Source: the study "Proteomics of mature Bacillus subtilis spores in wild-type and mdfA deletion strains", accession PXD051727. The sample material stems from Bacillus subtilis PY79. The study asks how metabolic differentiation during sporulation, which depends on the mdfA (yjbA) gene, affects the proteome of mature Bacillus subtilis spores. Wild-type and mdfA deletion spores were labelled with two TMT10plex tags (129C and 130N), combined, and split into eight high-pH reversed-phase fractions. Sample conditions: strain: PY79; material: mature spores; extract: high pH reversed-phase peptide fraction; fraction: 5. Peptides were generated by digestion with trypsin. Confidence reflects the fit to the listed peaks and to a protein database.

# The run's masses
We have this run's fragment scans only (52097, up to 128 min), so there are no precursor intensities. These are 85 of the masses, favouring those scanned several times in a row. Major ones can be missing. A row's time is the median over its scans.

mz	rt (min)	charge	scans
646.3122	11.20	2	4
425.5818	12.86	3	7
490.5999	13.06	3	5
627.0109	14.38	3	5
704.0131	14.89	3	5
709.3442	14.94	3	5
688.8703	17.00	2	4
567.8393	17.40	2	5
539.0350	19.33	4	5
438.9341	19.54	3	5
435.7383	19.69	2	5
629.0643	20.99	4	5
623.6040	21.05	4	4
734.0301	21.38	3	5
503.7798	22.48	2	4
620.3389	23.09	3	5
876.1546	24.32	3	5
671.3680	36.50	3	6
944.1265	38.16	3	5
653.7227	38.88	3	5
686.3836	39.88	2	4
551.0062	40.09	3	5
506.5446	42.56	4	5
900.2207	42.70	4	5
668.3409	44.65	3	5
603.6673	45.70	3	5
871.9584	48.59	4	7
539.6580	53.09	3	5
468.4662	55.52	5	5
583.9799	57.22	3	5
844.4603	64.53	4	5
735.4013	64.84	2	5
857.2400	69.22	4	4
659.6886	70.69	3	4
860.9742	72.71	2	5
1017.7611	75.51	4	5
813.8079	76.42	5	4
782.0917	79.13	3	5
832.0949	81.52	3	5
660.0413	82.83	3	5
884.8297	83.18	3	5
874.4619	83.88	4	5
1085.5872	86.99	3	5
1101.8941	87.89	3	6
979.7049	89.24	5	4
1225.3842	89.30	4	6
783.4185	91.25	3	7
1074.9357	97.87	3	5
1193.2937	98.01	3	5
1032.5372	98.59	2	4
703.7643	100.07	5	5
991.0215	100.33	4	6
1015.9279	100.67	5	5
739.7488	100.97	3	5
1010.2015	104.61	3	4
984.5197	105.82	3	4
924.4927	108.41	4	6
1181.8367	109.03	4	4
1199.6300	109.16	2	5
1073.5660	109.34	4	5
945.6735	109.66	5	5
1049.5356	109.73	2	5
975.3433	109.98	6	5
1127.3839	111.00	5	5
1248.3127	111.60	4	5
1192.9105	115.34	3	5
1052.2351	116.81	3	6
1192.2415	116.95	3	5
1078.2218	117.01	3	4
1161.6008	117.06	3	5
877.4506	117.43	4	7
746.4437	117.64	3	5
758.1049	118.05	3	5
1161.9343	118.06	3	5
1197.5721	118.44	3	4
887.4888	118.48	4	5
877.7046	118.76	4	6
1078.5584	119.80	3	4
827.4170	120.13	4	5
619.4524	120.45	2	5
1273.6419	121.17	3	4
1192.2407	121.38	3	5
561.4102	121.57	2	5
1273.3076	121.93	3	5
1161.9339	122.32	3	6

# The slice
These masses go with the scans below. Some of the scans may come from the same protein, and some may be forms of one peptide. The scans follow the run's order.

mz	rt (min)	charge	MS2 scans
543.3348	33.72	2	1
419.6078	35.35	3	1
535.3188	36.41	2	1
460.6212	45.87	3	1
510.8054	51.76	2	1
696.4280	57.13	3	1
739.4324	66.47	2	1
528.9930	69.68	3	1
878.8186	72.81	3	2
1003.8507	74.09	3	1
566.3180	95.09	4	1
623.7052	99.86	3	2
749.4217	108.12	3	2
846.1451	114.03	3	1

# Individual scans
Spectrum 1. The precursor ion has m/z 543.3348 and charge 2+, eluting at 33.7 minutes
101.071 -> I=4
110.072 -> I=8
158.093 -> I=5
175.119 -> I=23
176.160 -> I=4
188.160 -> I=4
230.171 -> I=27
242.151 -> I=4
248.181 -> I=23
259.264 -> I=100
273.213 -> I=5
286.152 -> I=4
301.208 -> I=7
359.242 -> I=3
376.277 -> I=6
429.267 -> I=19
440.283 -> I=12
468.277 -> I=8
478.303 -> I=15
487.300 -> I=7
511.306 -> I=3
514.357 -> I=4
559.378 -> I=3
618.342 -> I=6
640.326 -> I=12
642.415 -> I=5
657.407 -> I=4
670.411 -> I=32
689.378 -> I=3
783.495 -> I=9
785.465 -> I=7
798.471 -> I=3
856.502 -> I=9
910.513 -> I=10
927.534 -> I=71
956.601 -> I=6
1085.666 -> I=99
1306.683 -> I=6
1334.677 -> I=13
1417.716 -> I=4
Labelled peaks: 175.119 -> y1, 657.407 -> y5, 785.465 -> y6, 301.208 -> b1, 429.267 -> b2, 670.411 -> b4, 783.495 -> b5, 158.093 -> y1-17, 286.152 -> y2-17, 273.213 -> a1, 514.357 -> a3, 642.415 -> a4, 1085.666 -> precursor, 101.071 -> Q immonium, 230.171 -> cleaved tag
Putative peptide: [+229.1629]-AQLQLQR (prob. 0.50); alternatively [+229.1629]-AQLQIQR (prob. 0.50)
Mass alone cannot separate the I and L versions.

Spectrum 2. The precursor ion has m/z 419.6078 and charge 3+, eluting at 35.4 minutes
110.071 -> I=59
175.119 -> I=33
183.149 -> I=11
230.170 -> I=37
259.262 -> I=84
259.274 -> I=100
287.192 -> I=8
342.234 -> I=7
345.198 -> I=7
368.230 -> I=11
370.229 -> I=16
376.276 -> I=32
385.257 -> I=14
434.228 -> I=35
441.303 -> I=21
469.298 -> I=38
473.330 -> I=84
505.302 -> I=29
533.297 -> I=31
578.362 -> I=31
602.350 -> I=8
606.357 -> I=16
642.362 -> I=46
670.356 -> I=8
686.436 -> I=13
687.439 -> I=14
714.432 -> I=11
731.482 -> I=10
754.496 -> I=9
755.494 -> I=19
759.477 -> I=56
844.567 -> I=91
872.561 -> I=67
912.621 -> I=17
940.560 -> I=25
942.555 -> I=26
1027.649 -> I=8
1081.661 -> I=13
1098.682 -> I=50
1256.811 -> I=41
Labelled peaks: 175.119 -> y1, 385.257 -> y3, 912.621 -> y6, 345.198 -> b1, 759.477 -> b3, 872.561 -> b4, 368.230 -> y3-17, 731.482 -> a3, 844.567 -> a4, 1256.811 -> precursor, 230.170 -> cleaved tag
Putative peptide: [+229.1629]-DK[+229.1629]GIPIR (prob. 0.95)

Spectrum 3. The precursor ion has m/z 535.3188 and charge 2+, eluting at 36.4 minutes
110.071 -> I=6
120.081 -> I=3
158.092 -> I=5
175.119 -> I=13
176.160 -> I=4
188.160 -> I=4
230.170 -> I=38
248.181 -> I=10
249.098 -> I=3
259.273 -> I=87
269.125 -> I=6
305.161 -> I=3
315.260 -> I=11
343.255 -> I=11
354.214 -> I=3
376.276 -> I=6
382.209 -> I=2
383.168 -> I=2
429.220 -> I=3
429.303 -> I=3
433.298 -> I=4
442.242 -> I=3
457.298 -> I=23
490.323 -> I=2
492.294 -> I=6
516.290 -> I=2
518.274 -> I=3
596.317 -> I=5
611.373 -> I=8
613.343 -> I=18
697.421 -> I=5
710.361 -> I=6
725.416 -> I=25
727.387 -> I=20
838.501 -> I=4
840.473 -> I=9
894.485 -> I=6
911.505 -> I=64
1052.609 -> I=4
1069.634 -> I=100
Labelled peaks: 175.119 -> y1, 516.290 -> y5, 613.343 -> y6, 727.387 -> y7, 343.255 -> b1, 457.298 -> b2, 611.373 -> b4, 725.416 -> b5, 838.501 -> b6, 158.092 -> y1-17, 442.242 -> y4-17, 596.317 -> y6-17, 710.361 -> y7-17, 315.260 -> a1, 429.303 -> a2, 697.421 -> a5, 1069.634 -> precursor, 269.125 -> int. NPG, 382.209 -> int. PGNI, 383.168 -> int. NPGN, 230.170 -> cleaved tag
Putative peptide: [+229.1629]-INPGNIGR (prob. 0.99)

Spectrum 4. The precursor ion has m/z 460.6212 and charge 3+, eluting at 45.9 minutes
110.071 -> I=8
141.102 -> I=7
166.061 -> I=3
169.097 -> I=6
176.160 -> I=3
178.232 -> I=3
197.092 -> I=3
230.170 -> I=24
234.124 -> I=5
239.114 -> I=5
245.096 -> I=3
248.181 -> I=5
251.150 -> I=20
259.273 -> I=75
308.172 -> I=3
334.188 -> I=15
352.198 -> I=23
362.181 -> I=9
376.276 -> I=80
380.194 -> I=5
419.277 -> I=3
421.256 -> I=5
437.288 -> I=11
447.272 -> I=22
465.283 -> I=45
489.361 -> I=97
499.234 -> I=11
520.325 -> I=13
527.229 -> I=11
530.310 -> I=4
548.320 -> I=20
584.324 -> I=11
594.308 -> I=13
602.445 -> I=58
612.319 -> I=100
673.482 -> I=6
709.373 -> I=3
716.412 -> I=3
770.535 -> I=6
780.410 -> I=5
Labelled peaks: no ion series assigned
Putative peptide: not identified

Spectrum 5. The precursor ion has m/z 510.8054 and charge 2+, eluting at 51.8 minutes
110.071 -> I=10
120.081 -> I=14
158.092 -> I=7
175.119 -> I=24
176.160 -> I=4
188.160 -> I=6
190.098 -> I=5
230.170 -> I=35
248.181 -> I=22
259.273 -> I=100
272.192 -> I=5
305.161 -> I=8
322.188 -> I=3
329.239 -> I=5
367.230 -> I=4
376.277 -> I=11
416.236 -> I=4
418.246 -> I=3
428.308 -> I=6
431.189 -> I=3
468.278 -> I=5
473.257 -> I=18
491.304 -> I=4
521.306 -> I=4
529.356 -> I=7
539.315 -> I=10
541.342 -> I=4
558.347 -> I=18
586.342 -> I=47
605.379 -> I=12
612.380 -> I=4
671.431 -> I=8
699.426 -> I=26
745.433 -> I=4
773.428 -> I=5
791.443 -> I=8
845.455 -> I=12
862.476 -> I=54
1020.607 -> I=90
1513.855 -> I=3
Labelled peaks: 175.119 -> y1, 322.188 -> y2, 605.379 -> y5, 416.236 -> b2, 473.257 -> b3, 586.342 -> b4, 699.426 -> b5, 158.092 -> y1-17, 305.161 -> y2-17, 418.246 -> y3-17, 558.347 -> a4, 671.431 -> a5, 1020.607 -> precursor, 120.081 -> F immonium, 230.170 -> cleaved tag
Putative peptide: [+229.1629]-GEGLLFR (prob. 0.99)

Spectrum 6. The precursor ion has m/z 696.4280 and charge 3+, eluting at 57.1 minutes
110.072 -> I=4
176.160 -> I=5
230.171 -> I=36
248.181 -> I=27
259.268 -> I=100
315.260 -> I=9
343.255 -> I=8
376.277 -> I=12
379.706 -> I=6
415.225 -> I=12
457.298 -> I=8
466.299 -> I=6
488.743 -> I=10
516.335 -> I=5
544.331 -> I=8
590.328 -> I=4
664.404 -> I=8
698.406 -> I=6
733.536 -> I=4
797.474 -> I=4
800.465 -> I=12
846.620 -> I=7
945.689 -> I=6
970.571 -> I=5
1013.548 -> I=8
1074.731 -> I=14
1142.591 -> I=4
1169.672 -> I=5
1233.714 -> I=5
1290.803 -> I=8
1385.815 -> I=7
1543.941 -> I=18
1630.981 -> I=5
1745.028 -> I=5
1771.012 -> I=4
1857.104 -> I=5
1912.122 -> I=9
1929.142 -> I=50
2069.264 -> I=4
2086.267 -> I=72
Labelled peaks: 376.277 -> y1, 733.536 -> y2, 846.620 -> y3, 945.689 -> y4, 1074.731 -> y5, 1290.803 -> y7, 1543.941 -> y10, 1630.981 -> y11, 1745.028 -> y12, 343.255 -> b1, 457.298 -> b2, 544.331 -> b3, 698.406 -> b5, 797.474 -> b6, 1013.548 -> b8, 1142.591 -> b9, 315.260 -> a1, 516.335 -> a3, 230.171 -> cleaved tag
Putative peptide: [+229.1629]-INSPGVTDEVLK[+229.1629]K[+229.1629] (prob. 0.50); alternatively [+229.1629]-LNSPGVTDEVLK[+229.1629]K[+229.1629] (prob. 0.50)
Mass alone cannot separate the I and L versions.

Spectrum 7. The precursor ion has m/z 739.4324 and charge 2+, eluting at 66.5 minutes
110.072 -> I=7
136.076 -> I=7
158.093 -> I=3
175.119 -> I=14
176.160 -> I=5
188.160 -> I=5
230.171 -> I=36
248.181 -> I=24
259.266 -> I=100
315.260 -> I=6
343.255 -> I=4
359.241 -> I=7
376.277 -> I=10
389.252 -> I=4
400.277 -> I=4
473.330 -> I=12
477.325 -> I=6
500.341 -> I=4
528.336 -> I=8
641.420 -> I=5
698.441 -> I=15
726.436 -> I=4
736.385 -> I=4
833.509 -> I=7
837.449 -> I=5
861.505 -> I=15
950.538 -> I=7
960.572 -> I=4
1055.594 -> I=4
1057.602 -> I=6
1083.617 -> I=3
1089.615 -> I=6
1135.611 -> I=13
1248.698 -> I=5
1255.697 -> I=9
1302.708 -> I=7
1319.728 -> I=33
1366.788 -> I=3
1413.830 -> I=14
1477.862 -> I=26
Labelled peaks: 175.119 -> y1, 389.252 -> y3, 837.449 -> y7, 950.538 -> y8, 1135.611 -> y10, 343.255 -> b1, 400.277 -> b2, 528.336 -> b3, 641.420 -> b4, 698.441 -> b5, 861.505 -> b6, 960.572 -> b7, 1089.615 -> b8, 158.093 -> y1-17, 315.260 -> a1, 500.341 -> a3, 833.509 -> a6, 1477.862 -> precursor, 136.076 -> Y immonium, 230.171 -> cleaved tag
Putative peptide: [+229.1629]-LGQLGYVETIR (prob. 0.99)

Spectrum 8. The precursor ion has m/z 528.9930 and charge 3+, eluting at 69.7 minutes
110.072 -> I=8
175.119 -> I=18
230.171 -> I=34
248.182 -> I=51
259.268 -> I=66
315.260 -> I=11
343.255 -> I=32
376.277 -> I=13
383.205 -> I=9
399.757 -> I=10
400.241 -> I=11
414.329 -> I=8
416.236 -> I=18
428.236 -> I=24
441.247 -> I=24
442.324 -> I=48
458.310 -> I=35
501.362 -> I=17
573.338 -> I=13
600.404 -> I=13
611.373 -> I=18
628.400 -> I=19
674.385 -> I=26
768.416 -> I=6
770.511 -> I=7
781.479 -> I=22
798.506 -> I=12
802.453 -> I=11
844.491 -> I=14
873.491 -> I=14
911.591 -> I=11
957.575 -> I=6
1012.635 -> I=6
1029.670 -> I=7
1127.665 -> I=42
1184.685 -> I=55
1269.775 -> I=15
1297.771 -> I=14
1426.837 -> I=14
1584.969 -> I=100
Labelled peaks: 175.119 -> y1, 458.310 -> y4, 573.338 -> y5, 674.385 -> y6, 844.491 -> y8, 957.575 -> y9, 628.400 -> b3, 798.506 -> b5, 399.757 -> b5^2+, 911.591 -> b6, 1012.635 -> b7, 1127.665 -> b8, 1184.685 -> b9, 1297.771 -> b10, 611.373 -> b3-17, 781.479 -> b5-17, 600.404 -> a3, 770.511 -> a5, 1269.775 -> a10, 1584.969 -> precursor, 230.171 -> cleaved tag
Putative peptide: [+229.1629]-RLELGITDGLIR (prob. 0.99)

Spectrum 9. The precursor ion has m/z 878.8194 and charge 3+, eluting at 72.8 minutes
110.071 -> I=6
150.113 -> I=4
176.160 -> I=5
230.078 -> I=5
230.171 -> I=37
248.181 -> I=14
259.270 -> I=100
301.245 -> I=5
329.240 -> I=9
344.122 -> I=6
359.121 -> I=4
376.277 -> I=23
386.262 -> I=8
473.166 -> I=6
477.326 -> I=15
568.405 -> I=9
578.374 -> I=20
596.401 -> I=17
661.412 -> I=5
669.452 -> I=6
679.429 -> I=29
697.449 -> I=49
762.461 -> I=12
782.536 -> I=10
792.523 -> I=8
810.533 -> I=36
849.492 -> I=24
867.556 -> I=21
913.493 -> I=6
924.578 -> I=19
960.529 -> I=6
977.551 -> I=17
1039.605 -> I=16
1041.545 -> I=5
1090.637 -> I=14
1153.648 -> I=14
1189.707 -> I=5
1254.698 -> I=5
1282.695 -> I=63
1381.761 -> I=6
Labelled peaks: 376.277 -> y1, 477.326 -> y2, 578.374 -> y3, 679.429 -> y4, 913.493 -> y6, 1041.545 -> y7, 329.240 -> b1, 386.262 -> b2, 596.401 -> b4, 697.449 -> b5, 810.533 -> b6, 867.556 -> b7, 924.578 -> b8, 1039.605 -> b9, 1153.648 -> b10, 1282.695 -> b11, 1381.761 -> b12, 661.412 -> y4-18, 762.461 -> y5-64, 849.492 -> y6-64, 977.551 -> y7-64, 1090.637 -> y8-64, 1189.707 -> y9-64, 792.523 -> b6-18, 301.245 -> a1, 568.405 -> a4, 669.452 -> a5, 782.536 -> a6, 1254.698 -> a11, 230.078 -> int. N[+0.9840]N, 344.122 -> int. GGN[+0.9840]N, 359.121 -> int. N[+0.9840]NE, 230.171 -> cleaved tag
Putative peptide: [+229.1629]-VGPLTIGGN[+0.9840]NEVVIQSM[+15.9949]TTTK[+229.1629] (prob. 0.95)

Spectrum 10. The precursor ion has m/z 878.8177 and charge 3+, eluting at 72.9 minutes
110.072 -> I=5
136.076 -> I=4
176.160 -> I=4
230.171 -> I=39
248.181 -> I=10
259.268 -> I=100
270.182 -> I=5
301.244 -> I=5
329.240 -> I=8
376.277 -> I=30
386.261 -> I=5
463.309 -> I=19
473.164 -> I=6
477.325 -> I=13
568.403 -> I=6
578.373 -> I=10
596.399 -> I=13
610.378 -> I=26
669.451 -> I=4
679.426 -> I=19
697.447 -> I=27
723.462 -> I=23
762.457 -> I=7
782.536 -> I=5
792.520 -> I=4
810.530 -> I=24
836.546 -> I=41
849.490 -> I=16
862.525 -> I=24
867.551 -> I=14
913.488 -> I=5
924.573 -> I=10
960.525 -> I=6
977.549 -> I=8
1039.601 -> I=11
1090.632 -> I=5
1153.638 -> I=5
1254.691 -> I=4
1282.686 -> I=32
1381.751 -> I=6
The same precursor as scan 9 and at about the same time. Recurring here: that scan's b10, b11, b12, y1, y2, y3, y4 and y6.
Labelled peaks: 376.277 -> y1, 477.325 -> y2, 578.373 -> y3, 679.426 -> y4, 913.488 -> y6, 329.240 -> b1, 386.261 -> b2, 596.399 -> b4, 697.447 -> b5, 810.530 -> b6, 867.551 -> b7, 924.573 -> b8, 1039.601 -> b9, 1153.638 -> b10, 1282.686 -> b11, 1381.751 -> b12, 762.457 -> y5-64, 849.490 -> y6-64, 977.549 -> y7-64, 1090.632 -> y8-64, 792.520 -> b6-18, 301.244 -> a1, 568.403 -> a4, 669.451 -> a5, 782.536 -> a6, 1254.691 -> a11, 230.171 -> cleaved tag
Putative peptide: [+229.1629]-VGPLTIGGN[+0.9840]NEVVIQSM[+15.9949]TTTK[+229.1629] (prob. 0.95)

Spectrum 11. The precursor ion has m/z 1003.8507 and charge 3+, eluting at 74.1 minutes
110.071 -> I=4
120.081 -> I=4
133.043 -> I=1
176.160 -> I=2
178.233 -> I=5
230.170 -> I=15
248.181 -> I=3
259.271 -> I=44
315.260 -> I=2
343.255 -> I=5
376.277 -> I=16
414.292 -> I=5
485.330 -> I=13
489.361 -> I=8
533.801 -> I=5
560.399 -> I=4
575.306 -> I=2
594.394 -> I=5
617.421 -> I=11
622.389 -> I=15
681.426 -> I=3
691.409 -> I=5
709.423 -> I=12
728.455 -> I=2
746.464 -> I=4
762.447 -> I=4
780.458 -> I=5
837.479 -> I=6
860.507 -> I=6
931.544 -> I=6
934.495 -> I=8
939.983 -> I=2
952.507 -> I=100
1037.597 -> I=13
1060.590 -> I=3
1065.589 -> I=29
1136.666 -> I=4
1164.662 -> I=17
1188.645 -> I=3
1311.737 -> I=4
Labelled peaks: 376.277 -> y1, 489.361 -> y2, 560.399 -> y3, 617.421 -> y4, 746.464 -> y5, 860.507 -> y6, 931.544 -> y7, 1060.590 -> y8, 1188.645 -> y10, 343.255 -> b1, 414.292 -> b2, 485.330 -> b3, 622.389 -> b4, 709.423 -> b5, 780.458 -> b6, 837.479 -> b7, 952.507 -> b8, 1065.589 -> b9, 1164.662 -> b10, 1311.737 -> b11, 728.455 -> y5-18, 691.409 -> b5-18, 762.447 -> b6-18, 934.495 -> b8-18, 315.260 -> a1, 594.394 -> a4, 681.426 -> a5, 1037.597 -> a9, 1136.666 -> a10, 110.071 -> H immonium, 120.081 -> F immonium, 133.043 -> C(cam) immonium, 230.170 -> cleaved tag
Putative peptide: [+229.1629]-LAAHSAGDLVFFC[+57.0215]NSGAEANEGAIK[+229.1629] as its M+2 isotope (prob. 0.95); alternatively [+229.1629]-LAAHSAGDLVFFC[+57.0215]N[+0.9840]SGAEANEGAIK[+229.1629] as its M+1 isotope (prob. 0.05)
The extra dalton could be deamidation or an isotope peak.

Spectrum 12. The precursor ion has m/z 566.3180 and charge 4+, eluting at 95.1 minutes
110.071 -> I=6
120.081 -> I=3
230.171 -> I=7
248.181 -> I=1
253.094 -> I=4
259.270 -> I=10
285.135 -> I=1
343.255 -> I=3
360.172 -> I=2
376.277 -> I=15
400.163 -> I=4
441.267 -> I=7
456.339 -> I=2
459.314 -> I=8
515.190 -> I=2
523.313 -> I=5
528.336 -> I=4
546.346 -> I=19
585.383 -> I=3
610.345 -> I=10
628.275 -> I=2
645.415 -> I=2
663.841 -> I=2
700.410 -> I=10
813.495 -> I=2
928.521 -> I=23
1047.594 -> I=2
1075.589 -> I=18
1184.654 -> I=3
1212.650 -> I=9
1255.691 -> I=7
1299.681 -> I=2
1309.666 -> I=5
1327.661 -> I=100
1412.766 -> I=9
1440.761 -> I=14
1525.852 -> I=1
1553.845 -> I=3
Labelled peaks: 376.277 -> y1, 523.313 -> y2, 610.345 -> y3, 343.255 -> b1, 456.339 -> b2, 585.383 -> b3, 700.410 -> b4, 813.495 -> b5, 928.521 -> b6, 1075.589 -> b7, 1212.650 -> b8, 1440.761 -> b10, 1553.845 -> b11, 459.314 -> y2-64, 546.346 -> y3-64, 645.415 -> y4-64, 1309.666 -> b9-18, 1047.594 -> a7, 1184.654 -> a8, 1412.766 -> a10, 1525.852 -> a11, 253.094 -> int. HD, 285.135 -> int. FH, 400.163 -> int. DFH, 515.190 -> int. DFHD, 110.071 -> H immonium, 120.081 -> F immonium, 230.171 -> cleaved tag
Putative peptide: [+229.1629]-ILEDLDFHDIIVSM[+15.9949]K[+229.1629] (prob. 0.99)

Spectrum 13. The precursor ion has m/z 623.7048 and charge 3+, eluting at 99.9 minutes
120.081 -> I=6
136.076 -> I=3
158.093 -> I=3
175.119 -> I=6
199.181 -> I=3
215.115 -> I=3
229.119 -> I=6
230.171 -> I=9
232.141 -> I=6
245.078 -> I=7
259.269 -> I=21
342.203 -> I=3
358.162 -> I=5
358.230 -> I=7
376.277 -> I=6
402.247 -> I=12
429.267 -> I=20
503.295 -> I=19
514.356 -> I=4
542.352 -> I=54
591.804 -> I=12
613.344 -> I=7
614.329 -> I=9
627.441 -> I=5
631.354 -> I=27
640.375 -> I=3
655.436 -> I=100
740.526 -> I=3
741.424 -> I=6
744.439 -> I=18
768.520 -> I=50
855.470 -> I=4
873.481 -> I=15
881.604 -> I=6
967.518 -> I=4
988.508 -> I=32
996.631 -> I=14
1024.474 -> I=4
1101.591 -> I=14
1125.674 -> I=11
Labelled peaks: 175.119 -> y1, 232.141 -> y2, 402.247 -> y4, 503.295 -> y5, 631.354 -> y6, 744.439 -> y7, 873.481 -> y8, 988.508 -> y9, 1101.591 -> y10, 358.230 -> b1, 429.267 -> b2, 542.352 -> b3, 655.436 -> b4, 768.520 -> b5, 881.604 -> b6, 996.631 -> b7, 1125.674 -> b8, 158.093 -> y1-17, 215.115 -> y2-17, 613.344 -> y6-18, 614.329 -> y6-17, 855.470 -> y8-18, 514.356 -> a3, 627.441 -> a4, 740.526 -> a5, 229.119 -> int. ID, 245.078 -> int. DE, 342.203 -> int. IID, 358.162 -> int. IDE, 230.171 -> cleaved tag
Putative peptide: [+229.1629]-QALLIIDEIQTGIGR (prob. 0.99)

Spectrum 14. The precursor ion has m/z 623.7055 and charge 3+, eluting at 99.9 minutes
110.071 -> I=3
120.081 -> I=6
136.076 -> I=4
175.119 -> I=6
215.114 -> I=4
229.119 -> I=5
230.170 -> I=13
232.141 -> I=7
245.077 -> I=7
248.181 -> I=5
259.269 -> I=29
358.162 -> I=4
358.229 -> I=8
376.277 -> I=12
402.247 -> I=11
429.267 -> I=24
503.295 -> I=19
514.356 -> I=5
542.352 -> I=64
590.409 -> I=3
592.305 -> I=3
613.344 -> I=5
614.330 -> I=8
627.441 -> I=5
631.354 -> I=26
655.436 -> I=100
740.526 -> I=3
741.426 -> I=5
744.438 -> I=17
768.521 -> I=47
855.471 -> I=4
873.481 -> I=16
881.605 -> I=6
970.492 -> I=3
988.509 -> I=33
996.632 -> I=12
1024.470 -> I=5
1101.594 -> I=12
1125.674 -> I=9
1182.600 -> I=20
Same precursor as scan 13 and at about the same time. Recurring here: that scan's y2, y4, y5, y6, y7, y8, y9 and y10.
Labelled peaks: 175.119 -> y1, 232.141 -> y2, 402.247 -> y4, 503.295 -> y5, 631.354 -> y6, 744.438 -> y7, 873.481 -> y8, 988.509 -> y9, 1101.594 -> y10, 358.229 -> b1, 429.267 -> b2, 542.352 -> b3, 655.436 -> b4, 768.521 -> b5, 881.605 -> b6, 996.632 -> b7, 1125.674 -> b8, 215.114 -> y2-17, 613.344 -> y6-18, 614.330 -> y6-17, 855.471 -> y8-18, 970.492 -> y9-18, 514.356 -> a3, 627.441 -> a4, 740.526 -> a5, 229.119 -> int. ID, 245.077 -> int. DE, 358.162 -> int. IDE, 230.170 -> cleaved tag
Putative peptide: [+229.1629]-QALLIIDEIQTGIGR (prob. 0.99)

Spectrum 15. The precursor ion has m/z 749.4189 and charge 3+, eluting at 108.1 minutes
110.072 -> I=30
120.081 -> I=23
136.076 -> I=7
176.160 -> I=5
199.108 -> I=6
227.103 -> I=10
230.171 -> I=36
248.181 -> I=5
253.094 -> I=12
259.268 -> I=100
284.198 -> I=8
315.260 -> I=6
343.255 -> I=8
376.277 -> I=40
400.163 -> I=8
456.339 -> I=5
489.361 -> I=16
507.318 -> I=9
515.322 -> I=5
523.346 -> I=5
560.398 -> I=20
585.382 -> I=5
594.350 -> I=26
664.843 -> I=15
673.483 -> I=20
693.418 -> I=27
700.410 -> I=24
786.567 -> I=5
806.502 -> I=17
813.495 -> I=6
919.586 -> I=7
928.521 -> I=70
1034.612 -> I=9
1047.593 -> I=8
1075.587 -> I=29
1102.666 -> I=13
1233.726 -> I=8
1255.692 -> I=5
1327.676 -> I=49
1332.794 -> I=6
Compared with scan 12, this peptide measures about 16.01 Da lighter. Shared peaks include that scan's b1, b2, b3, b4, b5, b6, b7 and y1. Shifted by that mass: that scan's y2 to 507.318, y3 to 594.350.
Labelled peaks: 376.277 -> y1, 507.318 -> y2, 594.350 -> y3, 693.418 -> y4, 806.502 -> y5, 919.586 -> y6, 1034.612 -> y7, 343.255 -> b1, 456.339 -> b2, 585.382 -> b3, 700.410 -> b4, 813.495 -> b5, 928.521 -> b6, 1075.587 -> b7, 1327.676 -> b9, 315.260 -> a1, 1047.593 -> a7, 253.094 -> int. HD, 400.163 -> int. DFH, 110.072 -> H immonium, 120.081 -> F immonium, 230.171 -> cleaved tag
Putative peptide: [+229.1629]-ILEDLDFHDIIVSMK[+229.1629] (prob. 0.99)

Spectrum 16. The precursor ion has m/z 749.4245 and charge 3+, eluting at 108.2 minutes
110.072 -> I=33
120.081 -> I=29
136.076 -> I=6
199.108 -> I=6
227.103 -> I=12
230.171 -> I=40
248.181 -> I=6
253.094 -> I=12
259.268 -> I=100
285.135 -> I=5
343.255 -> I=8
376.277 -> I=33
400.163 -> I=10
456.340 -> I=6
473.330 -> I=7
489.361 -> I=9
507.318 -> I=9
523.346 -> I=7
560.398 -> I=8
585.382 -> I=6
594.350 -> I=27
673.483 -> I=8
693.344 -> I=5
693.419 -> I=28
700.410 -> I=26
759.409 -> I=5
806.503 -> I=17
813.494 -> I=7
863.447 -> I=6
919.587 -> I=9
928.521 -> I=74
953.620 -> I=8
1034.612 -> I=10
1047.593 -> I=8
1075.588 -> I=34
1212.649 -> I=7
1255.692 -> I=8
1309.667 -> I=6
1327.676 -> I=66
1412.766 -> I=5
Same precursor as scan 15 and at about the same time. The peaks in common include scan 15's b9, y1, y2, y3, y4, y5, y6 and y7.
Labelled peaks: 376.277 -> y1, 507.318 -> y2, 594.350 -> y3, 693.419 -> y4, 806.503 -> y5, 919.587 -> y6, 1034.612 -> y7, 343.255 -> b1, 456.340 -> b2, 585.382 -> b3, 700.410 -> b4, 813.494 -> b5, 928.521 -> b6, 1075.588 -> b7, 1212.649 -> b8, 1327.676 -> b9, 1309.667 -> b9-18, 1047.593 -> a7, 253.094 -> int. HD, 285.135 -> int. FH, 400.163 -> int. DFH, 110.072 -> H immonium, 120.081 -> F immonium, 230.171 -> cleaved tag
Putative peptide: [+229.1629]-ILEDLDFHDIIVSMK[+229.1629] (prob. 0.99)

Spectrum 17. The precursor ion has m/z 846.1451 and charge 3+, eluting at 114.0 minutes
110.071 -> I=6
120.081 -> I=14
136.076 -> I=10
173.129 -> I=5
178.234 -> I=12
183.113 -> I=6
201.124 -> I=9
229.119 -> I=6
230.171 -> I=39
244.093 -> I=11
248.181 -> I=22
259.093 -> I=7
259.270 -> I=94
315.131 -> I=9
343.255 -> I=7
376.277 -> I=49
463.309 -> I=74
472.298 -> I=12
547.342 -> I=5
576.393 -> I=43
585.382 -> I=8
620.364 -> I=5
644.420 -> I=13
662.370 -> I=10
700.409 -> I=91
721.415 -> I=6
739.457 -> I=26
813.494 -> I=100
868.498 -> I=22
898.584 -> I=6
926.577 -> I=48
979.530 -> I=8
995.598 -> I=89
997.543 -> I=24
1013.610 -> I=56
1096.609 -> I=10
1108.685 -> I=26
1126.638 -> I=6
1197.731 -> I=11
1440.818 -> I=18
Labelled peaks: 376.277 -> y1, 463.309 -> y2, 576.393 -> y3, 739.457 -> y4, 868.498 -> y5, 997.543 -> y6, 1096.609 -> y7, 343.255 -> b1, 472.298 -> b2, 585.382 -> b3, 700.409 -> b4, 813.494 -> b5, 926.577 -> b6, 1013.610 -> b7, 1197.731 -> b9, 1440.818 -> b11, 979.530 -> y6-18, 995.598 -> b7-18, 1108.685 -> b8-18, 898.584 -> a6, 173.129 -> int. IS-28, 183.113 -> int. IS-18, 201.124 -> int. IS, 229.119 -> int. ID, 244.093 -> int. NE, 259.093 -> int. EE, 315.131 -> int. ANE, 136.076 -> Y immonium, 230.171 -> cleaved tag
Putative peptide: [+229.1629]-IEIDLISIANEVEEYISK[+229.1629] (prob. 0.99)

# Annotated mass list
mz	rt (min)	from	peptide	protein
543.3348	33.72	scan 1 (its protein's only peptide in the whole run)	[+229.1629]-AQLQLQR (I or L uncertain)	recX (rests on one peptide)
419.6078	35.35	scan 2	[+229.1629]-DK[+229.1629]GIPIR	ispG
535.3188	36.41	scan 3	[+229.1629]-INPGNIGR	ispG
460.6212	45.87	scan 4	unlabelled	-
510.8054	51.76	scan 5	[+229.1629]-GEGLLFR	ispG
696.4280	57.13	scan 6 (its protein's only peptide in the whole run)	[+229.1629]-INSPGVTDEVLK[+229.1629]K[+229.1629] (I or L uncertain)	yqiK (rests on one peptide)
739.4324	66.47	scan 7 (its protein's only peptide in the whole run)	[+229.1629]-LGQLGYVETIR	nsrR (rests on one peptide)
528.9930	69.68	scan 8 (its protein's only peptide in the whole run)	[+229.1629]-RLELGITDGLIR	mccB (rests on one peptide)
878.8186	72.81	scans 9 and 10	[+229.1629]-VGPLTIGGN[+0.9840]NEVVIQSM[+15.9949]TTTK[+229.1629]	ispG
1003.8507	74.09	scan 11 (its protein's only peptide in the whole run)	[+229.1629]-LAAHSAGDLVFFC[+57.0215]NSGAEANEGAIK[+229.1629] as its M+2 isotope	argD (rests on one peptide)
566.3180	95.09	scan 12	[+229.1629]-ILEDLDFHDIIVSM[+15.9949]K[+229.1629]	ispG
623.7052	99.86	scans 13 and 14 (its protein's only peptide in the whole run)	[+229.1629]-QALLIIDEIQTGIGR	argD (rests on one peptide)
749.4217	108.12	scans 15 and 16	[+229.1629]-ILEDLDFHDIIVSMK[+229.1629]	ispG
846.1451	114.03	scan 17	[+229.1629]-IEIDLISIANEVEEYISK[+229.1629]	ispG

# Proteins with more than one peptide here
- Scans 2, 3, 5, 9, 10, 12, 15, 16 and 17: 6 peptides of 4-hydroxy-3-methylbut-2-en-1-yl diphosphate synthase (flavodoxin) (ispG, P54482). These scans cover residues 17-37, 107-114, 127-133, 167-181, 276-293 and 325-331 of its 377 residues.
- Scans 11, 13 and 14: 2 peptides of Acetylornithine aminotransferase (argD, P36839). These scans cover residues 80-104 and 202-216 of its 385 residues.